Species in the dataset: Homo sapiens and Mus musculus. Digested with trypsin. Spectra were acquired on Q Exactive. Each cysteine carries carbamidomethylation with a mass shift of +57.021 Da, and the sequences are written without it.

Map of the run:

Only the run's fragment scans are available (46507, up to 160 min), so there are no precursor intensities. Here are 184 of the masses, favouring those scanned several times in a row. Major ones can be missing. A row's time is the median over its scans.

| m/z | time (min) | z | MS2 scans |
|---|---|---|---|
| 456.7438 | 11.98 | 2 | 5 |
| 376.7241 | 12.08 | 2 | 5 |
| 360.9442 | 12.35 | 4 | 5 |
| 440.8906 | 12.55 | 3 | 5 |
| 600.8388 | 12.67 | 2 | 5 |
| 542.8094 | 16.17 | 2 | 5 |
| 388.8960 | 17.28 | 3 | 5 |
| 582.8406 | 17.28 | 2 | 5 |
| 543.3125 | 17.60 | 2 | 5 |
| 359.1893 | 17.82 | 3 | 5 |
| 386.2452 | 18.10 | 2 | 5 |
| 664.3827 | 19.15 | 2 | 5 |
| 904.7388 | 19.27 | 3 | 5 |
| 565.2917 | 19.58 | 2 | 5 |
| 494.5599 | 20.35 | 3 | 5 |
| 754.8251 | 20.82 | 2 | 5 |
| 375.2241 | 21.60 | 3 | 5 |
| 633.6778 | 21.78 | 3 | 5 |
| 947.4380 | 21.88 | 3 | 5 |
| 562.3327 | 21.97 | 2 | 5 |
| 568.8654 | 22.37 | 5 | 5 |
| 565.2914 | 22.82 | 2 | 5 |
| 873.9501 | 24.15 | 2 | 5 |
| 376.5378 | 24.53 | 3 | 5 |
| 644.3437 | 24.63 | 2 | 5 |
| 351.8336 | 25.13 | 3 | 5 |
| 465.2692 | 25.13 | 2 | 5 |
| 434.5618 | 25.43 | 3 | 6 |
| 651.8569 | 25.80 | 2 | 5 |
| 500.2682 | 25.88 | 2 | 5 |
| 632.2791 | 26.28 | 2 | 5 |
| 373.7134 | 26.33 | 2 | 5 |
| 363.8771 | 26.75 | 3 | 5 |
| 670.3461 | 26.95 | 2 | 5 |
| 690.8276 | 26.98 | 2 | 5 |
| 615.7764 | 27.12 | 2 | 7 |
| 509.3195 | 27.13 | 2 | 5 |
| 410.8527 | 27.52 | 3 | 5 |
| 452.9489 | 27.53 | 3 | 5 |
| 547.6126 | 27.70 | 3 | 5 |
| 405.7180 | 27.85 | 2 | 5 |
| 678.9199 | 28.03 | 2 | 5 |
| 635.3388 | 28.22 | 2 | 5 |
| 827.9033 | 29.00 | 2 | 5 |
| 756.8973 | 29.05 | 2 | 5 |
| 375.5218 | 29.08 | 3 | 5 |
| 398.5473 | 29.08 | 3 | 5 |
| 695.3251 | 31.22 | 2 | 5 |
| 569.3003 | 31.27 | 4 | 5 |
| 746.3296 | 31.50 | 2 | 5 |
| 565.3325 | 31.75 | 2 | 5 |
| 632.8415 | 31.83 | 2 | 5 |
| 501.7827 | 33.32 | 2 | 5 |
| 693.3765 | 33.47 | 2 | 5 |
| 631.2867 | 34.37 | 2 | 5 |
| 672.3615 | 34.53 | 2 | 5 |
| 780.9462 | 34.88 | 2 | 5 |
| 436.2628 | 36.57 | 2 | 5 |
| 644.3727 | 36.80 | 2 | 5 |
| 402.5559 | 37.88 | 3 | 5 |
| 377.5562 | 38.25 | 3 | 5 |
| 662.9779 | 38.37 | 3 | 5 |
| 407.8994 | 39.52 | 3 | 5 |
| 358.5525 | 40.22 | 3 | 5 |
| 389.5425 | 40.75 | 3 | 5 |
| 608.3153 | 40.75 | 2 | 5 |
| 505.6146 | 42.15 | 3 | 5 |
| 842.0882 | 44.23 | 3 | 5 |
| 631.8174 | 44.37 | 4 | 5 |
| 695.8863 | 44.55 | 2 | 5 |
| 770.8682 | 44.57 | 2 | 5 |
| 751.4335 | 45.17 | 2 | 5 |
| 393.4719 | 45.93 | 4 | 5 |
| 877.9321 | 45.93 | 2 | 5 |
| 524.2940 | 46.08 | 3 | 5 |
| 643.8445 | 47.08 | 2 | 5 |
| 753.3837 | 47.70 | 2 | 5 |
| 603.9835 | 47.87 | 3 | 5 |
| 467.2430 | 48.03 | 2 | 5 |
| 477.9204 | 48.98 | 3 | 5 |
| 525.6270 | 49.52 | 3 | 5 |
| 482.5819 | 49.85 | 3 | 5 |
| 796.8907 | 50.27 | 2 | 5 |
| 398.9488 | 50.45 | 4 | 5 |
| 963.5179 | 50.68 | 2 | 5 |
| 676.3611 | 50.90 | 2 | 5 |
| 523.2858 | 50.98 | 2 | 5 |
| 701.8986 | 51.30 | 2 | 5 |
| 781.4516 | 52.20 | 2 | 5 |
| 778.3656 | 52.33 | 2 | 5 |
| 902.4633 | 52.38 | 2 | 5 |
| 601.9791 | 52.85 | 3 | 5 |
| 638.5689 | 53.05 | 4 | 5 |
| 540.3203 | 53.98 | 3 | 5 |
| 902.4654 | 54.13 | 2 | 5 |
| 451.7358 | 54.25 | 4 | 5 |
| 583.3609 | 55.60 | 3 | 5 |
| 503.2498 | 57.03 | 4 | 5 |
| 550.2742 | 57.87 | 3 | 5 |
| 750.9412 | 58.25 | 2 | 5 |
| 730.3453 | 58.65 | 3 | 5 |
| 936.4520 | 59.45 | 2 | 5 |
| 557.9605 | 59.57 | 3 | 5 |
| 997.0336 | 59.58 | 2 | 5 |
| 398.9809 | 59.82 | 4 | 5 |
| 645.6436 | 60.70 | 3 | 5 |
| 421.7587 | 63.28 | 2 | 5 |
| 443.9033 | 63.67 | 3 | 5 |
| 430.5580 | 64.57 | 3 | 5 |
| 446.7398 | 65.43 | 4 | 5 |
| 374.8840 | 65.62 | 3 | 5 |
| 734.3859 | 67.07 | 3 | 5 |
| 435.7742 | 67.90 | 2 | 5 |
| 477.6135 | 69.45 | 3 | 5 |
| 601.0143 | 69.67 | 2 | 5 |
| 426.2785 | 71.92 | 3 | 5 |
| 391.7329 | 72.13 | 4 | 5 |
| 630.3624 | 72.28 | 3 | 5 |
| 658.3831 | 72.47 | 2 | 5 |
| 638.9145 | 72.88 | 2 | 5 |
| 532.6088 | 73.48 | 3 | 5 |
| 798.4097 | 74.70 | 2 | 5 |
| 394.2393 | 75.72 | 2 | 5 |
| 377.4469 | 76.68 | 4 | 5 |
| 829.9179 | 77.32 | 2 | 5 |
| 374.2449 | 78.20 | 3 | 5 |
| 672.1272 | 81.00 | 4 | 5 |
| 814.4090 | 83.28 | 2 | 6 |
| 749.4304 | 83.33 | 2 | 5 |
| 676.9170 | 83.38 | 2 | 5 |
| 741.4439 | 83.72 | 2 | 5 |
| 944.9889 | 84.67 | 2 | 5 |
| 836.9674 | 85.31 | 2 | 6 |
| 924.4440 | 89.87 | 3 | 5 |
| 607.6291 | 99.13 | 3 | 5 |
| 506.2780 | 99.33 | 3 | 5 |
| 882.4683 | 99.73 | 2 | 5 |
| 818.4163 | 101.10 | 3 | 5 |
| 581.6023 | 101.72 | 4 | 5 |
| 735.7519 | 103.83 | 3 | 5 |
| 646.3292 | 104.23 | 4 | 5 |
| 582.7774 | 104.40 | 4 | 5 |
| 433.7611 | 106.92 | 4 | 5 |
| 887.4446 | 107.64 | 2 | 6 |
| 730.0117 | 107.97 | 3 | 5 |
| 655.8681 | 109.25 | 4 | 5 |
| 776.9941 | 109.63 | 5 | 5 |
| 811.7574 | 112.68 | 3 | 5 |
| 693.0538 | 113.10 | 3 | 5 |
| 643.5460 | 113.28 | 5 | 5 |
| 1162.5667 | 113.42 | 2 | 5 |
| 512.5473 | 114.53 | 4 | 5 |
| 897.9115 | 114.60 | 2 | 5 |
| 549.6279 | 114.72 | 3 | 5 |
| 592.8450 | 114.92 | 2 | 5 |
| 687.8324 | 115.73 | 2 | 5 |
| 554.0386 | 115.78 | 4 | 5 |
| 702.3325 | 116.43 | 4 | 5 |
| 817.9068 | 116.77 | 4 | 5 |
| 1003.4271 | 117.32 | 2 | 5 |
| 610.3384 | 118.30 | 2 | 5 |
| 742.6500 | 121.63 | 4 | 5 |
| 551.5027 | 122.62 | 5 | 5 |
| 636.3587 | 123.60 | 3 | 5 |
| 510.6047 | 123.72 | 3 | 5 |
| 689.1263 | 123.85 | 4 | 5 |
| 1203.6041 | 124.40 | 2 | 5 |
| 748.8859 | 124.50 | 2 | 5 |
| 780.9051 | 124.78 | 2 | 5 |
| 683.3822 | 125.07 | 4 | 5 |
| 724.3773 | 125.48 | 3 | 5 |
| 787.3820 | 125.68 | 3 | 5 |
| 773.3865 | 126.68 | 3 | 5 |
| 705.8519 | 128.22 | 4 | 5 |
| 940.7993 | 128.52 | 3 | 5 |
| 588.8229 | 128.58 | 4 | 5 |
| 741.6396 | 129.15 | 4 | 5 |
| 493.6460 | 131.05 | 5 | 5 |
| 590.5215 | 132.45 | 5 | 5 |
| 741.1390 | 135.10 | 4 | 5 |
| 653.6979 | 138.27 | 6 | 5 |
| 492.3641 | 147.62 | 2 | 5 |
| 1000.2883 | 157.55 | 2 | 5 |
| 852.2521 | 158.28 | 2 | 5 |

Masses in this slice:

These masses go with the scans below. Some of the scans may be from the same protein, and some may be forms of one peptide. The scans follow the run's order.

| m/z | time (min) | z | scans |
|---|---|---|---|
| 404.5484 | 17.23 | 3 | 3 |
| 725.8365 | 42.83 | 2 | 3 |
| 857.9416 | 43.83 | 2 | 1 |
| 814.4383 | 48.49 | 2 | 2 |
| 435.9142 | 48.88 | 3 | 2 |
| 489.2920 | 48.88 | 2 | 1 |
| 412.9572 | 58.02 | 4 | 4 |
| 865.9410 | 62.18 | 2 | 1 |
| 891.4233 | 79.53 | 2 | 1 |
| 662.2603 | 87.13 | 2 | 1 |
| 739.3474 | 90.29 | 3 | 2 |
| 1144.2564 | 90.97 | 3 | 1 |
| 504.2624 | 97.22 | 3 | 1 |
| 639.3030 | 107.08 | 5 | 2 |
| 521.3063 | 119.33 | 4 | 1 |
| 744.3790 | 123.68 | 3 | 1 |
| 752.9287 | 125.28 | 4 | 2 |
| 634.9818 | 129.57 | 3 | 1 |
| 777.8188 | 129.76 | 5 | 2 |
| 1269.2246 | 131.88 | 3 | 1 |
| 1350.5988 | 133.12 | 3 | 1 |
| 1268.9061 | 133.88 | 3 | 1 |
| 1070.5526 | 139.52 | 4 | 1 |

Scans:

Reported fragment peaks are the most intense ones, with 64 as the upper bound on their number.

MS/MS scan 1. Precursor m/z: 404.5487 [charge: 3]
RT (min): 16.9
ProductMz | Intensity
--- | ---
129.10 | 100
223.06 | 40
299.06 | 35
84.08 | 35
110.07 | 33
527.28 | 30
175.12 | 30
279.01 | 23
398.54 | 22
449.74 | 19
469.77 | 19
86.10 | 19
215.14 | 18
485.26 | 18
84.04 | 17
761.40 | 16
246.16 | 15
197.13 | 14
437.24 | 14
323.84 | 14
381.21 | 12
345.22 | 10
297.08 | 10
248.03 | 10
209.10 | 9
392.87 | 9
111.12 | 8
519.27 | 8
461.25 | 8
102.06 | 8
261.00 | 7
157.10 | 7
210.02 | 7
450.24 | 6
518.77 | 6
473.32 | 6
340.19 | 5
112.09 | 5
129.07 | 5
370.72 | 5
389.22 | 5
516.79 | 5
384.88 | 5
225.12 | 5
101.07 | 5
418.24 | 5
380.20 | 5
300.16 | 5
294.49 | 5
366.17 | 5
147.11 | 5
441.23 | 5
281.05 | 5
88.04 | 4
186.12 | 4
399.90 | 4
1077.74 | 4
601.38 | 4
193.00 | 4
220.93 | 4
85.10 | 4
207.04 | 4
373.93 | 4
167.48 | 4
Candidate peptides: {"ELAHCQKVAR": 0.99}
Protein: DNA-directed RNA polymerase, mitochondrial (POLRMT, O00411)
Fragment ions:
| m/z | ion |
|---|---|
| 84.04 | E-H2O immonium |
| 84.08 | K-NH3 immonium |
| 86.10 | L/I immonium |
| 101.07 | Q immonium |
| 102.06 | a1 |
| 110.07 | H immonium |
| 112.09 | R-NH3 immonium |
| 175.12 | y1 |
| 215.14 | a2 |
| 225.12 | b2-H2O |
| 246.16 | y2 |
| 300.16 | y7³⁺ |
| 323.84 | y8³⁺ |
| 345.22 | y3 |
| 381.21 | y6²⁺ |
| 398.54 | precursor-H2O³⁺ |
| 441.23 | y7-NH3²⁺ |
| 449.74 | y7²⁺ |
| 473.32 | y4 |
| 485.26 | y8²⁺ |
| 601.38 | y5 |
| 761.40 | y6 |

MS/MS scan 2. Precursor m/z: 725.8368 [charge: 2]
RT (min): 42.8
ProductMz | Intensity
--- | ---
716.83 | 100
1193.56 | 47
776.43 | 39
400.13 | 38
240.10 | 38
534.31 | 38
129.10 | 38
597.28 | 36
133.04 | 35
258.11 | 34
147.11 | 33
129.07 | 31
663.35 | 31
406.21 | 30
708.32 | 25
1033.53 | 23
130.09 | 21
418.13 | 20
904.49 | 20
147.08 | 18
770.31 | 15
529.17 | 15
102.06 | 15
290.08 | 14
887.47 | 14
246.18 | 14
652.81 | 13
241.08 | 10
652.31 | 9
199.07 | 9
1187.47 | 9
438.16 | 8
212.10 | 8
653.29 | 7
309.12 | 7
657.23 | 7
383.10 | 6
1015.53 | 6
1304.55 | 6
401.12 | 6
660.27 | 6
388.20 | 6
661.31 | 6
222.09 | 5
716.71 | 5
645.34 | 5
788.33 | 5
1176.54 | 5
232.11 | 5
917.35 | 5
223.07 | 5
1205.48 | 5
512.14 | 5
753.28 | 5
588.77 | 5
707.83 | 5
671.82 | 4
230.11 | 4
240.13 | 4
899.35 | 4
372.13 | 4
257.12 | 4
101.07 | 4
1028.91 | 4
Candidate peptides: {"EQCEQLEKCVK": 0.99}
Protein: Cytochrome b-c1 complex subunit 6, mitochondrial (UQCRH, P07919) (or a close relative)
Fragment ions:
| m/z | ion |
|---|---|
| 101.07 | Q immonium |
| 102.06 | a1 |
| 129.10 | y1-H2O |
| 130.09 | y1-NH3 |
| 133.04 | C(cam) immonium |
| 147.11 | y1 |
| 230.11 | a2 |
| 240.10 | b2-H2O |
| 241.08 | b2-NH3 |
| 246.18 | y2 |
| 258.11 | b2 |
| 290.08 | int. CE |
| 388.20 | y3-H2O |
| 400.13 | b3-H2O |
| 406.21 | y3 |
| 418.13 | b3 |
| 529.17 | b4-H2O |
| 534.31 | y4 |
| 588.77 | y9-NH3²⁺ |
| 597.28 | y9²⁺ |
| 645.34 | y5-H2O |
| 652.31 | y10-H2O²⁺ |
| 652.81 | y10-H2O²⁺+i |
| 657.23 | b5-H2O |
| 661.31 | y10²⁺ |
| 663.35 | y5 |
| 716.83 | precursor-H2O²⁺ |
| 770.31 | b6-H2O |
| 776.43 | y6 |
| 887.47 | y7-NH3 |
| 899.35 | b7-H2O |
| 904.49 | y7 |
| 1015.53 | y8-H2O |
| 1033.53 | y8 |
| 1176.54 | y9-NH3 |
| 1187.47 | b9-H2O |
| 1193.56 | y9 |
| 1205.48 | b9 |
| 1304.55 | b10 |

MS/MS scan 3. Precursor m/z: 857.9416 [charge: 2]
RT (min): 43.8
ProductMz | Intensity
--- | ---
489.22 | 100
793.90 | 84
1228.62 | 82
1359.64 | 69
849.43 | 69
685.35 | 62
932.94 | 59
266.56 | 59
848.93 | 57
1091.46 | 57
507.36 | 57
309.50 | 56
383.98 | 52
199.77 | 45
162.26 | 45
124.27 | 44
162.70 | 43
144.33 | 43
Candidate peptides: {"KVQMGAKDATPVPCGR": 0.90}
Protein: DNA-directed RNA polymerase, mitochondrial (POLRMT, O00411)
Fragment ions:
| m/z | ion |
|---|---|
| 489.22 | y4 |
| 685.35 | y6 |
| 793.90 | y15²⁺ |
| 848.93 | precursor-H2O²⁺ |
| 849.43 | precursor-NH3²⁺ |
| 1228.62 | y12 |
| 1359.64 | y13 |

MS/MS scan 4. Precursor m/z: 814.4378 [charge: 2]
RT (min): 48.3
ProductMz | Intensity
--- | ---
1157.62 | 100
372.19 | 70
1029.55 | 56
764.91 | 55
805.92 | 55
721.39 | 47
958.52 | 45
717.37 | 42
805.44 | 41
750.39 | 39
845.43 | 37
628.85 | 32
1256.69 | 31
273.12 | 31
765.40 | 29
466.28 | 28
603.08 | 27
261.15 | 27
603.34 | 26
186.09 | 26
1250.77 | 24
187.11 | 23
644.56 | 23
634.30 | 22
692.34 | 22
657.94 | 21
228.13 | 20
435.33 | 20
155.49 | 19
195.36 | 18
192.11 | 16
Candidate peptides: {"VSGQVQALQNHYRK": 0.99}
Protein: DNA-directed RNA polymerase, mitochondrial (POLRMT, O00411)
Fragment ions:
| m/z | ion |
|---|---|
| 186.09 | int. GQ |
| 187.11 | b2 |
| 228.13 | int. QV |
| 372.19 | b4 |
| 466.28 | y3 |
| 603.34 | y4 |
| 628.85 | y10²⁺ |
| 717.37 | y5 |
| 721.39 | y12²⁺ |
| 764.91 | y13²⁺ |
| 805.44 | precursor-H2O²⁺ |
| 805.92 | precursor-NH3²⁺ |
| 845.43 | y6 |
| 958.52 | y7 |
| 1029.55 | y8 |
| 1157.62 | y9 |
| 1256.69 | y10 |

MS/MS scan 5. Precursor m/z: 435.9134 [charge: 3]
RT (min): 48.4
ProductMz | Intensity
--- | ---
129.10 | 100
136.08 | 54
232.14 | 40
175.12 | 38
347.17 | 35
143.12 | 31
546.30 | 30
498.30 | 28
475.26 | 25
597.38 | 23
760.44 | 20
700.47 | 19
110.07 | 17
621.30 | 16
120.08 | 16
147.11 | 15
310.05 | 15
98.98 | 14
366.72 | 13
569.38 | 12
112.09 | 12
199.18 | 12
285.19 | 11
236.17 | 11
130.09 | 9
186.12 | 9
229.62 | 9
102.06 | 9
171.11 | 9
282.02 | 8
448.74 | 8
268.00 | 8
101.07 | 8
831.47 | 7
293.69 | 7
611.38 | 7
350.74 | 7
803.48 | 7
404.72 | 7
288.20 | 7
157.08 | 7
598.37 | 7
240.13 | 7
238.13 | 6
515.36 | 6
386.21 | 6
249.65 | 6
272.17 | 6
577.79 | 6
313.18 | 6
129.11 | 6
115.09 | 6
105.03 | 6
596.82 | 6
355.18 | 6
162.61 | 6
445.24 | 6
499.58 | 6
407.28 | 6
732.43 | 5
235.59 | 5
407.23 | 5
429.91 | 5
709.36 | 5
Candidate peptides: {"LLRDVYAKDGR": 0.99}
Protein: DNA-directed RNA polymerase, mitochondrial (POLRMT, O00411)
Fragment ions:
| m/z | ion |
|---|---|
| 112.09 | R-NH3 immonium |
| 129.11 | R immonium |
| 136.08 | Y immonium |
| 175.12 | y1 |
| 199.18 | a2 |
| 229.62 | y4-NH3²⁺ |
| 232.14 | y2 |
| 238.13 | y4²⁺ |
| 249.65 | b4²⁺ |
| 347.17 | y3 |
| 355.18 | y6²⁺ |
| 404.72 | y7²⁺ |
| 407.23 | b7-H2O²⁺ |
| 429.91 | precursor-H2O³⁺ |
| 475.26 | y4 |
| 498.30 | b4 |
| 546.30 | y5 |
| 569.38 | a5 |
| 596.82 | y10²⁺ |
| 597.38 | b5 |
| 709.36 | y6 |
| 760.44 | b6 |
| 803.48 | a7 |
| 831.47 | b7 |

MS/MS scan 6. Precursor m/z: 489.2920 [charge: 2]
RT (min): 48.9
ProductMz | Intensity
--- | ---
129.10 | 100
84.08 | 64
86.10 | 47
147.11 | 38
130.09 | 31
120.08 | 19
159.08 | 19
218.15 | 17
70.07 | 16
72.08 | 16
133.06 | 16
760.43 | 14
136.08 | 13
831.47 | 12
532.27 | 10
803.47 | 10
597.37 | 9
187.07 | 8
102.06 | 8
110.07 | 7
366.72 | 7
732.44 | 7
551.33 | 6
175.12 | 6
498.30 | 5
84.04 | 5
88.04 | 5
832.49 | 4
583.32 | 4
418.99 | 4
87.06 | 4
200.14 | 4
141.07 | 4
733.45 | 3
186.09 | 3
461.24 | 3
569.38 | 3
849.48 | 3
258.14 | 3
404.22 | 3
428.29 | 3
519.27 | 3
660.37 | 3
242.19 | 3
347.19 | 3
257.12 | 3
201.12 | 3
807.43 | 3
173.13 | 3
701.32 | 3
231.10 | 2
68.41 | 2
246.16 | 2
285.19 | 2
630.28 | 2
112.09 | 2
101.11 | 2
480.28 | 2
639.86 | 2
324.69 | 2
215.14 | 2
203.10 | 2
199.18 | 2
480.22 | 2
Relative to scan 5, the neutral mass is about 328.15 Da lighter. Recurring here: scan 5's b4, b5, b6 and b7. Moved by the same mass: that scan's y4 to 147.11 (y1 here), y5 to 218.15 (y2 here).
Candidate peptides: {"LLRDVYAK": 0.98}
Protein: DNA-directed RNA polymerase, mitochondrial (POLRMT, O00411)
Fragment ions:
| m/z | ion |
|---|---|
| 72.08 | V immonium |
| 84.08 | K-NH3 immonium |
| 86.10 | L/I immonium |
| 88.04 | D immonium |
| 101.11 | K immonium |
| 112.09 | R-NH3 immonium |
| 129.10 | y1-H2O |
| 130.09 | y1-NH3 |
| 136.08 | Y immonium |
| 147.11 | y1 |
| 199.18 | a2 |
| 200.14 | y2-H2O |
| 201.12 | y2-NH3 |
| 218.15 | y2 |
| 480.28 | y4 |
| 498.30 | b4 |
| 569.38 | a5 |
| 597.37 | b5 |
| 732.44 | a6 |
| 760.43 | b6 |
| 803.47 | a7 |
| 831.47 | b7 |

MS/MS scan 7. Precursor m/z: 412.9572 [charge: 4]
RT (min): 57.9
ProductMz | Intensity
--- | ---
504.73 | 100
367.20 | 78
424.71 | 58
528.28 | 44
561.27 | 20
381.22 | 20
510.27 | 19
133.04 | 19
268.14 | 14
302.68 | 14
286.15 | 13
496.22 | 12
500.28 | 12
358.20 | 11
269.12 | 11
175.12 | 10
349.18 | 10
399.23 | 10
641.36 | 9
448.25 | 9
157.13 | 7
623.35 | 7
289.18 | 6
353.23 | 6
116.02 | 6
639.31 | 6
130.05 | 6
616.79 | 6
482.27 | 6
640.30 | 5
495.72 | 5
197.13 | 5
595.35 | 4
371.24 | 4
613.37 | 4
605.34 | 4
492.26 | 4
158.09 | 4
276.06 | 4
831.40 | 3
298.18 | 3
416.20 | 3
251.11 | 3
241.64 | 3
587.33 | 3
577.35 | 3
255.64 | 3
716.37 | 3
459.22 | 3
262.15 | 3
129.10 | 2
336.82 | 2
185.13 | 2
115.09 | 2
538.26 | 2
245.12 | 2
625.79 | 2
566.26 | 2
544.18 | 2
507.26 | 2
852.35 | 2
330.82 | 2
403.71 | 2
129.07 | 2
Candidate peptides: {"ERLELCDERVSSR": 0.99}
Protein: Cytochrome b-c1 complex subunit 6, mitochondrial (UQCRH, P07919)
Fragment ions:
| m/z | ion |
|---|---|
| 133.04 | C(cam) immonium |
| 158.09 | y1-NH3 |
| 175.12 | y1 |
| 245.12 | y2-NH3 |
| 255.64 | b4-H2O²⁺ |
| 262.15 | y2 |
| 268.14 | b2-H2O |
| 269.12 | b2-NH3 |
| 276.06 | int. CD |
| 286.15 | b2 |
| 302.68 | y5²⁺ |
| 336.82 | y8³⁺ |
| 349.18 | y3 |
| 358.20 | y6-H2O²⁺ |
| 367.20 | y6²⁺ |
| 371.24 | a3 |
| 381.22 | b3-H2O |
| 399.23 | b3 |
| 416.20 | y7-NH3²⁺ |
| 424.71 | y7²⁺ |
| 448.25 | y4 |
| 495.72 | y8-H2O²⁺ |
| 496.22 | y8-NH3²⁺ |
| 500.28 | a4 |
| 504.73 | y8²⁺ |
| 507.26 | y12³⁺ |
| 510.27 | b4-H2O |
| 528.28 | b4 |
| 561.27 | y9²⁺ |
| 587.33 | y5-NH3 |
| 613.37 | a5 |
| 616.79 | y10-H2O²⁺ |
| 623.35 | b5-H2O |
| 625.79 | y10²⁺ |
| 641.36 | b5 |
| 716.37 | y6-NH3 |
| 831.40 | y7-NH3 |

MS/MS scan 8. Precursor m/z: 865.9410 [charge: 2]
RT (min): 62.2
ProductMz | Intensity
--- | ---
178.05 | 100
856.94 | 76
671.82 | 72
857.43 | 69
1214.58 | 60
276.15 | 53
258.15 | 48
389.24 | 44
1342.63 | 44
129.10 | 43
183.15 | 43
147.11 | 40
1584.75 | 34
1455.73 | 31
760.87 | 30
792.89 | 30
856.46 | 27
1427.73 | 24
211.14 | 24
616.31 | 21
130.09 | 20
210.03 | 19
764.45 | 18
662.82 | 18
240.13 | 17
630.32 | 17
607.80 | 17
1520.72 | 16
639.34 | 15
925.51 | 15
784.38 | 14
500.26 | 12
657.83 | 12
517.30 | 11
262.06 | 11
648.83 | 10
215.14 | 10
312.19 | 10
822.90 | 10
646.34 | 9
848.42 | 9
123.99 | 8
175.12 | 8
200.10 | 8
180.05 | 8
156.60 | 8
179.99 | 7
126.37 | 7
Candidate peptides: {"PLTTVREQCEQLEK": 0.99}
Protein: Cytochrome b-c1 complex subunit 6, mitochondrial (UQCRH, P07919) (or a close relative)
Fragment ions:
| m/z | ion |
|---|---|
| 129.10 | y1-H2O |
| 130.09 | y1-NH3 |
| 147.11 | y1 |
| 183.15 | a2 |
| 211.14 | b2 |
| 215.14 | int. LT |
| 258.15 | y2-H2O |
| 276.15 | y2 |
| 312.19 | b3 |
| 389.24 | y3 |
| 500.26 | y4-NH3 |
| 517.30 | y4 |
| 607.80 | b10²⁺ |
| 646.34 | y5 |
| 662.82 | b11-H2O²⁺ |
| 671.82 | b11²⁺ |
| 760.87 | y12²⁺ |
| 784.38 | b13-NH3²⁺ |
| 792.89 | b13²⁺ |
| 856.94 | precursor-H2O²⁺ |
| 857.43 | precursor-NH3²⁺ |
| 925.51 | b8 |
| 1214.58 | b10 |
| 1342.63 | b11 |
| 1427.73 | a12 |
| 1455.73 | b12 |
| 1520.72 | y12 |
| 1584.75 | b13 |

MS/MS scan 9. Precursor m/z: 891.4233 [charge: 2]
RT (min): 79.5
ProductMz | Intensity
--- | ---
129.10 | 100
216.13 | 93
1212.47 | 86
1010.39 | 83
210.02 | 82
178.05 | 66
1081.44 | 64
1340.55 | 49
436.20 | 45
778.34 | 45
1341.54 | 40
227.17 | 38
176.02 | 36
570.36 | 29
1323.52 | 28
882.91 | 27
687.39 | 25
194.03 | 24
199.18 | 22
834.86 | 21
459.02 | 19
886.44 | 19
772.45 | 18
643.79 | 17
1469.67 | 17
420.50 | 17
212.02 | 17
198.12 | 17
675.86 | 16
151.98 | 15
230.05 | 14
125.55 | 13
Candidate peptides: {"LLSKQMAGCLEDCTR": 0.90}
Protein: DNA-directed RNA polymerase, mitochondrial (POLRMT, O00411)
Fragment ions:
| m/z | ion |
|---|---|
| 198.12 | int. SK-H2O |
| 199.18 | a2 |
| 216.13 | int. SK |
| 227.17 | b2 |
| 436.20 | y3 |
| 570.36 | b5 |
| 772.45 | b7 |
| 778.34 | y13²⁺ |
| 882.91 | precursor-NH3²⁺ |
| 1010.39 | y8 |
| 1081.44 | y9 |
| 1212.47 | y10 |
| 1323.52 | y11-NH3 |
| 1340.55 | y11 |

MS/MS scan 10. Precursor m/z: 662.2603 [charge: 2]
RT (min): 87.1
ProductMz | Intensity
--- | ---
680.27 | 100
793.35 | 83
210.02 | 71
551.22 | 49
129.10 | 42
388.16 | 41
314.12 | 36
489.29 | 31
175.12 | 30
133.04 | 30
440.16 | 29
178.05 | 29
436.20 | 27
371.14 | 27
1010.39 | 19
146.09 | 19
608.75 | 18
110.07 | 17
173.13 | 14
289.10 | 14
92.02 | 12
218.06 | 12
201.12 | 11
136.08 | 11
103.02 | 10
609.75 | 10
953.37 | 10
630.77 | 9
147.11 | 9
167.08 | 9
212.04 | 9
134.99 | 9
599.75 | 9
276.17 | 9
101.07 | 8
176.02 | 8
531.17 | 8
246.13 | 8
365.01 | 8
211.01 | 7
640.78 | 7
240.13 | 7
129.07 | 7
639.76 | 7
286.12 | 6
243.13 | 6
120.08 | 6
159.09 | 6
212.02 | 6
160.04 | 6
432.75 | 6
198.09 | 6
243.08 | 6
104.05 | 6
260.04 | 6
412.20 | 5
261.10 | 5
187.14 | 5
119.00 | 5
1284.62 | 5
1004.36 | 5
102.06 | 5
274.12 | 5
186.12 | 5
Candidate peptides: {"(pyro)-QMAGCLEDCTR": 0.99}
Protein: DNA-directed RNA polymerase, mitochondrial (POLRMT, O00411)
Fragment ions:
| m/z | ion |
|---|---|
| 101.07 | Q immonium |
| 102.06 | E immonium |
| 104.05 | M immonium |
| 133.04 | C(cam) immonium |
| 175.12 | y1 |
| 243.08 | b2 |
| 276.17 | y2 |
| 286.12 | a3 |
| 289.10 | int. AGC |
| 314.12 | b3 |
| 371.14 | b4 |
| 436.20 | y3 |
| 531.17 | b5 |
| 551.22 | y4 |
| 680.27 | y5 |
| 793.35 | y6 |
| 953.37 | y7 |
| 1010.39 | y8 |

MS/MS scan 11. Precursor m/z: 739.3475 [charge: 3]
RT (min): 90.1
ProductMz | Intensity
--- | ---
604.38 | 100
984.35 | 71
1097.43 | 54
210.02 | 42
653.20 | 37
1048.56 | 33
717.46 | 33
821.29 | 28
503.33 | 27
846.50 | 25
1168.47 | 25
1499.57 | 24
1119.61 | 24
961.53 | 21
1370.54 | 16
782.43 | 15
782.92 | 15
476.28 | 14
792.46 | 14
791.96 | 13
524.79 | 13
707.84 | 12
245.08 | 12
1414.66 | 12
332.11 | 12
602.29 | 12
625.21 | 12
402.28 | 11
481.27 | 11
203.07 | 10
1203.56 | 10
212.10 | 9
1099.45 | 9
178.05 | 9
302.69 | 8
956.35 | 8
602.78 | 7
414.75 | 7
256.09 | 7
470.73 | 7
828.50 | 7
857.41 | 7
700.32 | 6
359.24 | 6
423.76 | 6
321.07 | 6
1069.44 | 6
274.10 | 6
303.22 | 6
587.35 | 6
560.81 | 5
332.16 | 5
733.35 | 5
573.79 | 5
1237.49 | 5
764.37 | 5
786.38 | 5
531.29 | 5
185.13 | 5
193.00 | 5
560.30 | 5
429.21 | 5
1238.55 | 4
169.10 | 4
Candidate peptides: {"CEECGKVFSAHSALSIHQR": 0.55, "none of these": 0.45}
Protein: Zinc finger protein 87 (Zfp87, Q8K2A4, Mus musculus), if the peptide is right
Fragment ions:
| m/z | ion |
|---|---|
| 524.79 | y9²⁺ |
| 560.30 | y10²⁺ |
| 733.35 | precursor-H2O³⁺ |
| 782.43 | y14-NH3²⁺ |
| 1048.56 | y9 |
| 1069.44 | a9 |
| 1097.43 | b9 |
| 1119.61 | y10 |
| 1168.47 | b10 |

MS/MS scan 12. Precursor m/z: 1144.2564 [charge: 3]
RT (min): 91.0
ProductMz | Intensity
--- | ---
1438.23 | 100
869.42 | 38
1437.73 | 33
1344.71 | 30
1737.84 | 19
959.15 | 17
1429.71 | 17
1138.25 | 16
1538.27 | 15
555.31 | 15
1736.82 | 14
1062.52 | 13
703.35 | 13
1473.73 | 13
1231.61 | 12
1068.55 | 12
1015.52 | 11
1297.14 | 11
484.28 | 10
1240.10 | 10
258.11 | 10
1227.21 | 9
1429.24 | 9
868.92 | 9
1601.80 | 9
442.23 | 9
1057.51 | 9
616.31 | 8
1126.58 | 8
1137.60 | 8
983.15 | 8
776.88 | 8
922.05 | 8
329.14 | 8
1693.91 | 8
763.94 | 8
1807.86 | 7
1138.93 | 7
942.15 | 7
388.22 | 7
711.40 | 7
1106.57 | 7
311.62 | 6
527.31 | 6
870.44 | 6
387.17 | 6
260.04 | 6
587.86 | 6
Candidate peptides: {"LLQEAPGKLSLDVEQAPSGQHSQAQLSGQQQR as its M+2 isotope": 0.55, "LLQEAPGKLSLDVEQAPSGQHSQ(deam)AQLSGQQQR as its M+1 isotope": 0.20, "LLQEAPGKLSLDVEQ(deam)APSGQHSQAQLSGQQQR as its M+1 isotope": 0.15}
Either deamidation, or the instrument picked a heavier isotope.
Protein: DNA-directed RNA polymerase, mitochondrial (POLRMT, O00411)
Fragment ions, taking the likeliest candidate:
| m/z | ion |
|---|---|
| 442.23 | int. LQEA |
| 484.28 | b4 |
| 527.31 | a5 |
| 555.31 | b5 |
| 616.31 | y5 |
| 703.35 | y6 |
| 776.88 | y14²⁺ |
| 868.92 | y16²⁺ |
| 869.42 | y16²⁺+i |
| 1015.52 | y9 |
| 1137.60 | precursor-H2O³⁺ |
| 1231.61 | y23-NH3²⁺ |
| 1240.10 | y23²⁺ |
| 1437.73 | y27²⁺ |
| 1438.23 | y27²⁺+i |
| 1601.80 | y30²⁺ |
| 1736.82 | y16 |
| 1807.86 | y17 |

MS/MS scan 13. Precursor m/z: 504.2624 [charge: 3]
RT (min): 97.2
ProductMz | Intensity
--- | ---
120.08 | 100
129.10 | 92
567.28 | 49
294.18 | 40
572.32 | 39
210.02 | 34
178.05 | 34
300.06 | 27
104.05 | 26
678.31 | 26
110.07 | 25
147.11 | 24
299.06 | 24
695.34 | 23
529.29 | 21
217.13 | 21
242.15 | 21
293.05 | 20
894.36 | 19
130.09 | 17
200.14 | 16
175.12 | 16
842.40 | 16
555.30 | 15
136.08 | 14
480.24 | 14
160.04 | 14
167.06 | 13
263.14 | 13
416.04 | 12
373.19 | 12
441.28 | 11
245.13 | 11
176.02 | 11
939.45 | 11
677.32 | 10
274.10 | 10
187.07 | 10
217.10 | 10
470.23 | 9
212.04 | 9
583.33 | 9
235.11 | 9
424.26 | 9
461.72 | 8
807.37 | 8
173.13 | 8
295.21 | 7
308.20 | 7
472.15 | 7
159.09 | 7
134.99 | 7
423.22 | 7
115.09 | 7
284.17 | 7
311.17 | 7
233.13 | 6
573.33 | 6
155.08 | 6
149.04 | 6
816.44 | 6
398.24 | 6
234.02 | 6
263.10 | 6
Candidate peptides: {"AKLQMPFQSGEFK": 0.99}
Protein: DNA-directed RNA polymerase, mitochondrial (POLRMT, O00411)
Fragment ions:
| m/z | ion |
|---|---|
| 104.05 | M immonium |
| 120.08 | F immonium |
| 129.10 | y1-H2O |
| 130.09 | y1-NH3 |
| 147.11 | y1 |
| 187.07 | int. GE |
| 200.14 | b2 |
| 217.13 | int. PF-CO |
| 242.15 | int. LQ |
| 245.13 | int. PF |
| 274.10 | int. SGE |
| 294.18 | y2 |
| 295.21 | b3-H2O |
| 373.19 | int. LQM |
| 423.22 | y3 |
| 424.26 | b4-NH3 |
| 441.28 | b4 |
| 461.72 | y8-NH3²⁺ |
| 470.23 | y8²⁺ |
| 480.24 | y4 |
| 555.30 | b5-NH3 |
| 567.28 | y5 |
| 572.32 | b5 |
| 677.32 | y6-H2O |
| 678.31 | y6-NH3 |
| 695.34 | y6 |
| 816.44 | b7 |
| 842.40 | y7 |
| 939.45 | y8 |

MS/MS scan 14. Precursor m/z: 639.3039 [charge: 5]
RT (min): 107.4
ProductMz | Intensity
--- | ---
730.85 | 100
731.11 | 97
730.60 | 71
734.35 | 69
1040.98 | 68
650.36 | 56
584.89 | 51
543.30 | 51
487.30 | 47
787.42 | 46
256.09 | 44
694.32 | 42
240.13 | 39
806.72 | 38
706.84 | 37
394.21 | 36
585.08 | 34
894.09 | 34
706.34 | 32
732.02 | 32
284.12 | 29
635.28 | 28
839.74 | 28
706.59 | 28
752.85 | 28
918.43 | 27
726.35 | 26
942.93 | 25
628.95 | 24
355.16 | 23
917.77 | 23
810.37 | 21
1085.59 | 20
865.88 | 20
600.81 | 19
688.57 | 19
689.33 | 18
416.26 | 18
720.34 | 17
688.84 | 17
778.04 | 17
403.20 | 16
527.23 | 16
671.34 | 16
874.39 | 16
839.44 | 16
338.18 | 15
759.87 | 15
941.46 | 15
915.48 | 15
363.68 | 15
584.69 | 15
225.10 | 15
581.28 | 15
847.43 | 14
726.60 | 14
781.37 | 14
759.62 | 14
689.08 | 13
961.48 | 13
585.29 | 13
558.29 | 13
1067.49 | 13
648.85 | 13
Candidate peptides: {"ASDPAAYVSHLPVHQDGSCN(deam)GLQHYAALGR": 0.98}
Protein: DNA-directed RNA polymerase, mitochondrial (POLRMT, O00411)
Fragment ions:
| m/z | ion |
|---|---|
| 225.10 | int. SH |
| 240.13 | int. PAA |
| 256.09 | b3-H2O |
| 284.12 | int. DPA |
| 338.18 | int. SHL |
| 355.16 | int. DPAA |
| 394.21 | y7²⁺ |
| 403.20 | int. PAAY |
| 416.26 | y4 |
| 487.30 | y5 |
| 543.30 | y10²⁺ |
| 584.69 | y27⁵⁺ |
| 600.81 | y11²⁺ |
| 628.95 | y17³⁺ |
| 650.36 | y6 |
| 694.32 | y19³⁺ |
| 732.02 | y20³⁺ |
| 752.85 | y14²⁺ |
| 787.42 | y7 |
| 806.72 | y22³⁺ |
| 810.37 | y15²⁺ |
| 839.74 | y23³⁺ |
| 865.88 | y16-NH3²⁺ |
| 874.39 | y16²⁺ |
| 894.09 | y24³⁺ |
| 915.48 | y8 |
| 917.77 | y25³⁺ |
| 941.46 | y26³⁺ |
| 942.93 | y17²⁺ |
| 1040.98 | y19²⁺ |
| 1085.59 | y10 |

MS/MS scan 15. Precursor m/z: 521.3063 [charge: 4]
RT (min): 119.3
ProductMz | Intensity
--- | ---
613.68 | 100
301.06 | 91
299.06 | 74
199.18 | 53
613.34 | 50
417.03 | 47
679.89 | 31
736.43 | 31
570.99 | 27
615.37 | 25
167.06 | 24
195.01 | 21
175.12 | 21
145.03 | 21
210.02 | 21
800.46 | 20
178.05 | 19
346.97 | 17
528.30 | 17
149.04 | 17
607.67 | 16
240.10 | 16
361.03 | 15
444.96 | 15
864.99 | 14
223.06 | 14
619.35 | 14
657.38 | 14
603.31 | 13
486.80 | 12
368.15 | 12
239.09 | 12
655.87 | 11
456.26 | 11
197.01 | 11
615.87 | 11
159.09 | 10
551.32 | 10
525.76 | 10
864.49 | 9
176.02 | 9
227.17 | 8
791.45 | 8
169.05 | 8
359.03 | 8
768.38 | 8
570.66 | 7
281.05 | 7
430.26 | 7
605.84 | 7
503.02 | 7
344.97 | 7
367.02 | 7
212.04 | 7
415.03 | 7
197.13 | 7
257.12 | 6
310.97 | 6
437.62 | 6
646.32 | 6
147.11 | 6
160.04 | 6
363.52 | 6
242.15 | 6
Candidate peptides: {"LIQQQLEKELNTLRVTR": 0.99}
Protein: Signal recognition particle receptor subunit beta (SRPRB, Q9Y5M8)
Fragment ions:
| m/z | ion |
|---|---|
| 175.12 | y1 |
| 199.18 | a2 |
| 227.17 | b2 |
| 430.26 | y7²⁺ |
| 486.80 | y8²⁺ |
| 551.32 | y9²⁺ |
| 615.37 | y10²⁺ |
| 619.35 | y15³⁺ |
| 679.89 | y11²⁺ |
| 736.43 | y12²⁺ |
| 791.45 | y13-H2O²⁺ |
| 800.46 | y13²⁺ |
| 864.49 | y14²⁺ |
| 864.99 | y14²⁺+i |

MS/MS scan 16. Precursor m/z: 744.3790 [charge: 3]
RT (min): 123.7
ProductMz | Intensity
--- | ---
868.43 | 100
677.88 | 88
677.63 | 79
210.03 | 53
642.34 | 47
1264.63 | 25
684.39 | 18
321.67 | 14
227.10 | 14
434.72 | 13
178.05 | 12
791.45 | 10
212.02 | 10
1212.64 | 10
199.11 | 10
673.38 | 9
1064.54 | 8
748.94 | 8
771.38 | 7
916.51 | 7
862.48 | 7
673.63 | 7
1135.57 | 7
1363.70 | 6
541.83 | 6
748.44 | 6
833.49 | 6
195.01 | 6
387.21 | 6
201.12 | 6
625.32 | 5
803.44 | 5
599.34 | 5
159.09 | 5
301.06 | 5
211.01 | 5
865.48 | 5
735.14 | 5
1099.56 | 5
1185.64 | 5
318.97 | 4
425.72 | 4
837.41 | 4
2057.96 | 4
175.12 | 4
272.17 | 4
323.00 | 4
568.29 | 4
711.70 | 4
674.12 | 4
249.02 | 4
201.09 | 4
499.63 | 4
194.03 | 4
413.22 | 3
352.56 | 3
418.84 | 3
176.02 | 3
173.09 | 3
Candidate peptides: {"KYLCLLASDAEVPEPCLPR": 0.99}
Protein: DNA-directed RNA polymerase, mitochondrial (POLRMT, O00411)
Fragment ions:
| m/z | ion |
|---|---|
| 175.12 | y1 |
| 272.17 | y2 |
| 321.67 | y5²⁺ |
| 387.21 | int. LCL |
| 425.72 | y7-H2O²⁺ |
| 434.72 | y7²⁺ |
| 568.29 | b10²⁺ |
| 625.32 | y5-NH3 |
| 642.34 | y5 |
| 771.38 | y6 |
| 791.45 | b6 |
| 862.48 | b7 |
| 868.43 | y7 |
| 1064.54 | b9 |
| 1135.57 | b10 |
| 1264.63 | b11 |
| 1363.70 | b12 |

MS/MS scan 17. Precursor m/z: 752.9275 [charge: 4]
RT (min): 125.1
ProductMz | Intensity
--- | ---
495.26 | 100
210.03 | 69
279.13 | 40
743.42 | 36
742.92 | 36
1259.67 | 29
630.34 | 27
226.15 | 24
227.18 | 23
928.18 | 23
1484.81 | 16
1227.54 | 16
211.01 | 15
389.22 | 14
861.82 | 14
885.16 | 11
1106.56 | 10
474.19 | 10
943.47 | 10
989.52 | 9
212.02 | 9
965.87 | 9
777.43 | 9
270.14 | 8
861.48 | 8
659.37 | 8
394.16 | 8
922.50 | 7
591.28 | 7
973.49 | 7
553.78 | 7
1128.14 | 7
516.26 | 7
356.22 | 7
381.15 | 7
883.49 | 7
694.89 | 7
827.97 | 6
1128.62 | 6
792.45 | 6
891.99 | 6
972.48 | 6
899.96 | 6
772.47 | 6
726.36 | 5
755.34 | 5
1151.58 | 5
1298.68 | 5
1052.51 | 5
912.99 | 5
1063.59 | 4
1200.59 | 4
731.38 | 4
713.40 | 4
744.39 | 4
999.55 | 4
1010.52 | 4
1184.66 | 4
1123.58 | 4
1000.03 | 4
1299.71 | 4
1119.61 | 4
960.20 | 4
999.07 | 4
Candidate peptides: {"ILEASQLKETLQAVPKPGAFDLEQVKR": 0.99}
Protein: DNA-directed RNA polymerase, mitochondrial (POLRMT, O00411)
Fragment ions:
| m/z | ion |
|---|---|
| 227.18 | b2 |
| 356.22 | b3 |
| 630.34 | y11²⁺ |
| 713.40 | b13²⁺ |
| 742.92 | y13²⁺ |
| 743.42 | y13²⁺+i |
| 772.47 | y6 |
| 792.45 | y14²⁺ |
| 827.97 | y15²⁺ |
| 861.48 | y23³⁺ |
| 861.82 | y23³⁺+i |
| 883.49 | y16-NH3²⁺ |
| 885.16 | y24³⁺ |
| 891.99 | y16²⁺ |
| 928.18 | y25³⁺ |
| 965.87 | y26³⁺ |
| 999.07 | y18²⁺ |
| 1063.59 | y19²⁺ |
| 1259.67 | y11 |
| 1484.81 | y13 |

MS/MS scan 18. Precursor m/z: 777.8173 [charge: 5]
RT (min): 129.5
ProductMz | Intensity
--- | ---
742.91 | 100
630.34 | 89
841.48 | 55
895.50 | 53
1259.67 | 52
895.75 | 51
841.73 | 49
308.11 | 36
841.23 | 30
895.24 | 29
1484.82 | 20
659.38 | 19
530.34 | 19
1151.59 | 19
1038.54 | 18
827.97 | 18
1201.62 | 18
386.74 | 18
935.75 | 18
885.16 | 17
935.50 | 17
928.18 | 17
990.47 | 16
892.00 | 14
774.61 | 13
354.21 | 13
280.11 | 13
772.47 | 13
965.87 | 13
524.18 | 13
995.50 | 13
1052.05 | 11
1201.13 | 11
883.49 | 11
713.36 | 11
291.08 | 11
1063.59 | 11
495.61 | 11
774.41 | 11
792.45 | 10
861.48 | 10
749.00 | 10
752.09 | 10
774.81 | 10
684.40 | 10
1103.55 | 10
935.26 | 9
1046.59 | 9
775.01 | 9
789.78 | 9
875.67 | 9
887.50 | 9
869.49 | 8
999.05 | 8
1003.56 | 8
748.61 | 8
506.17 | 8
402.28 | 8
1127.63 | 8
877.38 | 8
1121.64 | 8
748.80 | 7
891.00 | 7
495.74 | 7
Compared with scan 17, this peptide measures about 876.37 Da heavier. Recurring here: that scan's y15²⁺, y16²⁺, y18²⁺, y19²⁺, y23³⁺, y24³⁺, y25³⁺ and y26³⁺. Shifted by that mass, divided by the ion's charge: that scan's b2 to 1103.55 (b9 here), b13²⁺ to 1151.59 (b20²⁺ here).
Candidate peptides: {"FCSEPQKILEASQLKETLQAVPKPGAFDLEQVKR": 0.99}
Protein: DNA-directed RNA polymerase, mitochondrial (POLRMT, O00411)
Fragment ions:
| m/z | ion |
|---|---|
| 280.11 | a2 |
| 308.11 | b2 |
| 354.21 | int. PQK |
| 386.74 | y6²⁺ |
| 402.28 | y3 |
| 495.61 | y13³⁺ |
| 495.74 | b8²⁺ |
| 506.17 | b4-H2O |
| 524.18 | b4 |
| 530.34 | y4 |
| 630.34 | y11²⁺ |
| 659.38 | y5 |
| 742.91 | y13²⁺ |
| 752.09 | y20³⁺ |
| 772.47 | y6 |
| 774.41 | precursor-NH3⁵⁺ |
| 774.61 | precursor-NH3⁵⁺+i |
| 774.81 | precursor-NH3⁵⁺+2i |
| 775.01 | precursor-NH3⁵⁺+3i |
| 789.78 | y21³⁺ |
| 792.45 | y14²⁺ |
| 827.97 | y15²⁺ |
| 861.48 | y23³⁺ |
| 877.38 | b7 |
| 883.49 | y16-NH3²⁺ |
| 885.16 | y24³⁺ |
| 887.50 | y7 |
| 892.00 | y16²⁺ |
| 928.18 | y25³⁺ |
| 965.87 | y26³⁺ |
| 990.47 | b8 |
| 995.50 | b17²⁺ |
| 999.05 | y18²⁺ |
| 1003.56 | y27³⁺ |
| 1038.54 | b28³⁺ |
| 1052.05 | b18²⁺ |
| 1063.59 | y19²⁺ |
| 1103.55 | b9 |
| 1127.63 | y20²⁺ |
| 1151.59 | b20²⁺ |
| 1201.13 | b21²⁺ |
| 1201.62 | b21²⁺+i |
| 1259.67 | y11 |
| 1484.82 | y13 |

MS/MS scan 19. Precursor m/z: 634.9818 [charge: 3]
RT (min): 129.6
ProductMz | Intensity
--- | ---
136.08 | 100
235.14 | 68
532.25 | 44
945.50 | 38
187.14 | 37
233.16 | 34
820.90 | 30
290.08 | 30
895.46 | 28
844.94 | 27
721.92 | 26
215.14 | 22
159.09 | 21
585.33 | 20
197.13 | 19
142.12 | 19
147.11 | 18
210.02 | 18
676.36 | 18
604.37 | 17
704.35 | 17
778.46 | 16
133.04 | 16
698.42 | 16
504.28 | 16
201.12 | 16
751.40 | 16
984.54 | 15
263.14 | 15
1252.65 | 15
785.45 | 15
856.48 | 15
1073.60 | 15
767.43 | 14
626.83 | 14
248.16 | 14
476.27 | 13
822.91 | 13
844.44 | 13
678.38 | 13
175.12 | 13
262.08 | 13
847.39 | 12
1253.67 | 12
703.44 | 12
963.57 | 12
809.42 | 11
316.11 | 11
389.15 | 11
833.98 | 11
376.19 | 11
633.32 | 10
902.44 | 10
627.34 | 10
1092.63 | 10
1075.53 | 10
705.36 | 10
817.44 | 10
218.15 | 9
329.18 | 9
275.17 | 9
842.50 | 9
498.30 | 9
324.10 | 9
Candidate peptides: unidentified
Some peaks fit a peptide that may have been co-isolated: LTADELWKGALAETGAGAK/3 at m/z 634.67, with y1 147.11, b2 215.14, y2 218.15, y3 275.17, y6 504.28, y7 633.32, y9 817.44, y11 945.50, y12 1073.60

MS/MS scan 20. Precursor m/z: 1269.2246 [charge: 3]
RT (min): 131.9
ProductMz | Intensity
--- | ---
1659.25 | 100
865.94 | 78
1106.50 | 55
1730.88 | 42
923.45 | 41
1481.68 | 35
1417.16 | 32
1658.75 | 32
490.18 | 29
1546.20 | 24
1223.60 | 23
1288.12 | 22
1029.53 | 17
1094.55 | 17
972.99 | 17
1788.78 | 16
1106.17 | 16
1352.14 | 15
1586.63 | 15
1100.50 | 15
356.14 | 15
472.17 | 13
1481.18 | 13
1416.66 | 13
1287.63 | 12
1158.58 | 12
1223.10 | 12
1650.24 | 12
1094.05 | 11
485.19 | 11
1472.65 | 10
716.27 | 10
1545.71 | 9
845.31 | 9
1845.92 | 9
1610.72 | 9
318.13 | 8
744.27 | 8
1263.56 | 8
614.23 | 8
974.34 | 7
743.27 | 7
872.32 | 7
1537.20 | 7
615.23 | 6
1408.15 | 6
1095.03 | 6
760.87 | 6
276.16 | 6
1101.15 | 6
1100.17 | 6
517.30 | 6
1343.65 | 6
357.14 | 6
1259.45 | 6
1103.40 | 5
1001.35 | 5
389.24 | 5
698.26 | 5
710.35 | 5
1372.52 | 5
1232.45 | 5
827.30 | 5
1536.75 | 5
Compared with scan 8, this peptide measures about 2074.78 Da heavier. The peaks in common include scan 8's y2, y3, y4 and y12²⁺.
Candidate peptides: {"TESGDPEEEEEEEEELVDPLTTVREQCEQLEK": 0.99}
Protein: Cytochrome b-c1 complex subunit 6, mitochondrial (UQCRH, P07919) (or a close relative)
Fragment ions:
| m/z | ion |
|---|---|
| 276.16 | y2 |
| 318.13 | b3 |
| 356.14 | int. PEE |
| 357.14 | b4-H2O |
| 389.24 | y3 |
| 472.17 | b5-H2O |
| 485.19 | int. PEEE |
| 490.18 | b5 |
| 517.30 | y4 |
| 614.23 | int. PEEEE |
| 698.26 | b7-H2O |
| 710.35 | y11²⁺ |
| 716.27 | b7 |
| 743.27 | int. PEEEEE |
| 760.87 | y12²⁺ |
| 827.30 | b8-H2O |
| 845.31 | b8 |
| 865.94 | y14²⁺ |
| 923.45 | y15²⁺ |
| 972.99 | y16²⁺ |
| 1029.53 | y17²⁺ |
| 1094.05 | y18²⁺ |
| 1094.55 | y18²⁺+i |
| 1103.40 | b10 |
| 1158.58 | y19²⁺ |
| 1223.10 | y20²⁺ |
| 1223.60 | y20²⁺+i |
| 1232.45 | b11 |
| 1263.56 | precursor-NH3³⁺ |
| 1287.63 | y21²⁺ |
| 1352.14 | y22²⁺ |
| 1408.15 | y23-NH3²⁺ |
| 1416.66 | y23²⁺ |
| 1417.16 | y23²⁺+i |
| 1481.18 | y24²⁺ |
| 1481.68 | y24²⁺+i |
| 1537.20 | y25-NH3²⁺ |
| 1545.71 | y25²⁺ |
| 1546.20 | y25²⁺+i |
| 1650.24 | y27-NH3²⁺ |
| 1658.75 | y27²⁺ |
| 1659.25 | y27²⁺+i |
| 1730.88 | y14 |
| 1845.92 | y15 |

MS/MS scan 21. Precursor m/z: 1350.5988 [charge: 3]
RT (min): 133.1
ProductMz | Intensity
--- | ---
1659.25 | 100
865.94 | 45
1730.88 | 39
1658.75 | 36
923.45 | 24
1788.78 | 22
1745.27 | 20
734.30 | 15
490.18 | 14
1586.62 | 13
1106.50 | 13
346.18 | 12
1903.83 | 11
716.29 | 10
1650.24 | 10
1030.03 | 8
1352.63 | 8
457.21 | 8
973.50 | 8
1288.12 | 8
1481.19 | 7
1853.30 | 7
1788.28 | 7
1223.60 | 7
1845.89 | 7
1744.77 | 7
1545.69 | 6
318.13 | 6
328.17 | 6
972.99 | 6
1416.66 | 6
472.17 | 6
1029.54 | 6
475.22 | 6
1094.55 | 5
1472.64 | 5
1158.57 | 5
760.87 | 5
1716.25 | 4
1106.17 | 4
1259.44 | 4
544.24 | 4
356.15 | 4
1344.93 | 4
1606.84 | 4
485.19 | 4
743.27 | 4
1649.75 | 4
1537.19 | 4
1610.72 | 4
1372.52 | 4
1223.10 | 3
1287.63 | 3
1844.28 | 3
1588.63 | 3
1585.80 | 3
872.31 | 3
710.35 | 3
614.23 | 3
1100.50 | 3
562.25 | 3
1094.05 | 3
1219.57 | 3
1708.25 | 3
Against scan 20, the neutral mass is about 244.12 Da heavier. Recurring here: that scan's y18²⁺, y19²⁺, y20²⁺, y21²⁺, y23²⁺, y24²⁺, y25²⁺ and y27²⁺. Shifted by that mass: that scan's b3 to 562.25 (b5 here), b5 to 734.30 (b7 here).
Candidate peptides: {"MLTESGDPEEEEEEEEELVDPLTTVREQCEQLEK": 0.99}
Protein: Cytochrome b-c1 complex subunit 6, mitochondrial (UQCRH, P07919) (or a close relative)
Fragment ions:
| m/z | ion |
|---|---|
| 318.13 | int. TES |
| 328.17 | b3-H2O |
| 346.18 | b3 |
| 356.15 | int. PEE |
| 457.21 | b4-H2O |
| 475.22 | b4 |
| 485.19 | int. PEEE |
| 544.24 | b5-H2O |
| 562.25 | b5 |
| 614.23 | int. PEEEE |
| 710.35 | y11²⁺ |
| 716.29 | b7-H2O |
| 734.30 | b7 |
| 743.27 | int. PEEEEE |
| 760.87 | y12²⁺ |
| 865.94 | y14²⁺ |
| 923.45 | y15²⁺ |
| 972.99 | y16²⁺ |
| 973.50 | y16²⁺+i |
| 1029.54 | y17²⁺ |
| 1094.05 | y18²⁺ |
| 1094.55 | y18²⁺+i |
| 1158.57 | y19²⁺ |
| 1219.57 | y9 |
| 1223.10 | y20²⁺ |
| 1223.60 | y20²⁺+i |
| 1287.63 | y21²⁺ |
| 1344.93 | precursor-NH3³⁺ |
| 1416.66 | y23²⁺ |
| 1481.19 | y24²⁺ |
| 1537.19 | y25-NH3²⁺ |
| 1545.69 | y25²⁺ |
| 1649.75 | y27-H2O²⁺ |
| 1650.24 | y27-NH3²⁺ |
| 1658.75 | y27²⁺ |
| 1659.25 | y27²⁺+i |
| 1716.25 | y28²⁺ |
| 1730.88 | y14 |
| 1744.77 | y29²⁺ |
| 1745.27 | y29²⁺+i |
| 1788.28 | y30²⁺ |
| 1788.78 | y30²⁺+i |
| 1844.28 | y31-NH3²⁺ |
| 1845.89 | y15 |

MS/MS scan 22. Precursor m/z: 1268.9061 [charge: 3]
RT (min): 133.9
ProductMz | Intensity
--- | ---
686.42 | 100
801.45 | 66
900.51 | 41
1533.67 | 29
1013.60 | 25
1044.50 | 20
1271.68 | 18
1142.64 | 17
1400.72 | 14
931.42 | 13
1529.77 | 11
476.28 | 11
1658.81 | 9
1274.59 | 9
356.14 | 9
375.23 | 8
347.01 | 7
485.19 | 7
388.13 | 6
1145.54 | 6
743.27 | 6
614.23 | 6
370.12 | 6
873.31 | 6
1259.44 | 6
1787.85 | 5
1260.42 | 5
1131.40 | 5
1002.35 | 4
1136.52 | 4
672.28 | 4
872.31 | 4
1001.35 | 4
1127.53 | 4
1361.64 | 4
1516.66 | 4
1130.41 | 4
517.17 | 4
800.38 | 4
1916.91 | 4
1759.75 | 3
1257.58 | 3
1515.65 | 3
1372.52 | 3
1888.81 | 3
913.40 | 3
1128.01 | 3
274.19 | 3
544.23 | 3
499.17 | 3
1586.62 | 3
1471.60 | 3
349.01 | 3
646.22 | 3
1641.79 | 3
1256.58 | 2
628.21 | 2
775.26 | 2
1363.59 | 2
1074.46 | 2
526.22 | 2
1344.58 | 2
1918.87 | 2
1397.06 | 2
Candidate peptides: {"GLEDEQKMLTESGDPEEEEEEEEELVDPLTTVR": 0.99}
Protein: Cytochrome b-c1 complex subunit 6, mitochondrial (UQCRH, P07919) (or a close relative)
Fragment ions:
| m/z | ion |
|---|---|
| 274.19 | y2 |
| 356.14 | int. PEE |
| 370.12 | int. EEE-H2O |
| 375.23 | y3 |
| 388.13 | int. EEE |
| 476.28 | y4 |
| 485.19 | int. PEEE |
| 517.17 | int. EEEE |
| 526.22 | b5-H2O |
| 544.23 | b5 |
| 614.23 | int. PEEEE |
| 672.28 | b6 |
| 686.42 | y6 |
| 743.27 | int. PEEEEE |
| 800.38 | b7 |
| 801.45 | y7 |
| 900.51 | y8 |
| 913.40 | b8-H2O |
| 931.42 | b8 |
| 1013.60 | y9 |
| 1044.50 | b9 |
| 1127.53 | b10-H2O |
| 1128.01 | y19-NH3²⁺ |
| 1136.52 | y19²⁺ |
| 1142.64 | y10 |
| 1145.54 | b10 |
| 1256.58 | b11-H2O |
| 1257.58 | b11-H2O+i |
| 1271.68 | y11 |
| 1274.59 | b11 |
| 1361.64 | b12 |
| 1400.72 | y12 |
| 1515.65 | b14-H2O |
| 1516.66 | b14-NH3 |
| 1529.77 | y13 |
| 1533.67 | b14 |
| 1641.79 | y14-NH3 |
| 1658.81 | y14 |
| 1759.75 | b16 |
| 1787.85 | y15 |
| 1888.81 | b17 |
| 1916.91 | y16 |

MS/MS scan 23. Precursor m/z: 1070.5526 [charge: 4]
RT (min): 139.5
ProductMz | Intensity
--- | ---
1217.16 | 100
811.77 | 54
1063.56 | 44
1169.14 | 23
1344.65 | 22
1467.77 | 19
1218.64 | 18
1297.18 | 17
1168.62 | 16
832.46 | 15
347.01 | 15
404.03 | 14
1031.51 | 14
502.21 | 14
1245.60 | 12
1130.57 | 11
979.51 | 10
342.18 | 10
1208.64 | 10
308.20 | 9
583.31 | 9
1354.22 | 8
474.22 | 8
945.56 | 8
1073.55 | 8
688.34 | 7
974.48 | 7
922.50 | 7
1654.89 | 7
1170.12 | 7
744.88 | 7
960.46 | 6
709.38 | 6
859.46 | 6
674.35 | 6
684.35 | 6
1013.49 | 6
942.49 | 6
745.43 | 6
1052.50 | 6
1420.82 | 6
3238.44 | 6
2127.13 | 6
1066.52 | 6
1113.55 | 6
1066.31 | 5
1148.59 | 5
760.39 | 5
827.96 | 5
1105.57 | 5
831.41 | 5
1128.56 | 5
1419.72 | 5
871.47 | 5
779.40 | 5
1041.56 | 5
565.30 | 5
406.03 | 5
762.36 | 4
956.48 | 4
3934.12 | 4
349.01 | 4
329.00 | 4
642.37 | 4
Candidate peptides: {"AAEPTLTFEAVDVPMLCPPLPWTSPHSGAFLLSPTKLMR as its M+1 isotope": 0.90}
Protein: DNA-directed RNA polymerase, mitochondrial (POLRMT, O00411)
Fragment ions:
| m/z | ion |
|---|---|
| 308.20 | int. PPL |
| 342.18 | int. PML |
| 502.21 | int. PMLC |
| 565.30 | b6-H2O |
| 583.31 | b6 |
| 684.35 | b7 |
| 709.38 | y19³⁺ |
| 745.43 | y6 |
| 811.77 | y22³⁺ |
| 827.96 | y15²⁺ |
| 831.41 | b8 |
| 832.46 | y7 |
| 871.47 | y16²⁺ |
| 945.56 | y8 |
| 960.46 | b9 |
| 1013.49 | b10-H2O |
| 1031.51 | b10 |
| 1063.56 | y19²⁺ |
| 1130.57 | b11 |
| 1168.62 | y21²⁺ |
| 1208.64 | y22-NH3²⁺ |
| 1217.16 | y22²⁺ |
| 1245.60 | b12 |
| 1297.18 | y23²⁺ |
| 1344.65 | b13 |
| 1420.82 | y13 |
| 1467.77 | y26²⁺ |
| 1654.89 | y15 |

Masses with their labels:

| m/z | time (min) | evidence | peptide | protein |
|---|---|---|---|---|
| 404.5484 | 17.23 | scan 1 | ELAHCQKVAR | POLRMT |
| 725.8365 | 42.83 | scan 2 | EQCEQLEKCVK | UQCRH (or a close relative) |
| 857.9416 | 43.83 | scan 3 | KVQMGAKDATPVPCGR | POLRMT |
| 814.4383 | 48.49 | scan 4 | VSGQVQALQNHYRK | POLRMT |
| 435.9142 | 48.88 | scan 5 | LLRDVYAKDGR | POLRMT |
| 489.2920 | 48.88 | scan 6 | LLRDVYAK | POLRMT |
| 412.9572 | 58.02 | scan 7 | ERLELCDERVSSR | UQCRH |
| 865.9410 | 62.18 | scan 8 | PLTTVREQCEQLEK | UQCRH (or a close relative) |
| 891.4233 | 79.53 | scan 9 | LLSKQMAGCLEDCTR | POLRMT |
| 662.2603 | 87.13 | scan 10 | (pyro)-QMAGCLEDCTR | POLRMT |
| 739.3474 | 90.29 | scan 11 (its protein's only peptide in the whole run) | CEECGKVFSAHSALSIHQR (uncertain) | Zfp87, if the peptide is right (rests on one peptide) |
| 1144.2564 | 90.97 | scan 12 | LLQEAPGKLSLDVEQAPSGQHSQAQLSGQQQR as its M+2 isotope (uncertain) | POLRMT |
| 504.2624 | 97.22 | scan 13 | AKLQMPFQSGEFK | POLRMT |
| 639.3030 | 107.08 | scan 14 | ASDPAAYVSHLPVHQDGSCN(deam)GLQHYAALGR | POLRMT |
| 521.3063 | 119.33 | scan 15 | LIQQQLEKELNTLRVTR | SRPRB |
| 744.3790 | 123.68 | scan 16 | KYLCLLASDAEVPEPCLPR | POLRMT |
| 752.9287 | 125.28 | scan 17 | ILEASQLKETLQAVPKPGAFDLEQVKR | POLRMT |
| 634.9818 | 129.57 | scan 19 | no label | - |
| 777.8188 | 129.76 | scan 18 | FCSEPQKILEASQLKETLQAVPKPGAFDLEQVKR | POLRMT |
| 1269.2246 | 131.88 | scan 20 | TESGDPEEEEEEEEELVDPLTTVREQCEQLEK | UQCRH (or a close relative) |
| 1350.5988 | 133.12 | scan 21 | MLTESGDPEEEEEEEEELVDPLTTVREQCEQLEK | UQCRH (or a close relative) |
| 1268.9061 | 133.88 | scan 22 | GLEDEQKMLTESGDPEEEEEEEEELVDPLTTVR | UQCRH (or a close relative) |
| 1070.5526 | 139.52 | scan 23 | AAEPTLTFEAVDVPMLCPPLPWTSPHSGAFLLSPTKLMR as its M+1 isotope | POLRMT |

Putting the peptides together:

- Scans 1, 3, 4, 5, 6, 9, 10, 12, 13, 14, 16, 17, 18 and 23: 14 peptides of DNA-directed RNA polymerase, mitochondrial (POLRMT, O00411). These scans cover residues 106-121, 142-154, 166-180, 194-225, 373-383, 519-550, 634-672, 761-770, 907-936 and 1191-1224 of its 1230 residues.
- Scans 2, 7, 8, 20, 21 and 22: 6 peptides of Cytochrome b-c1 complex subunit 6, mitochondrial (UQCRH, P07919). These scans cover residues 2-45 and 48-60 of its 91 residues. 5 of the peptides could also come from a close relative.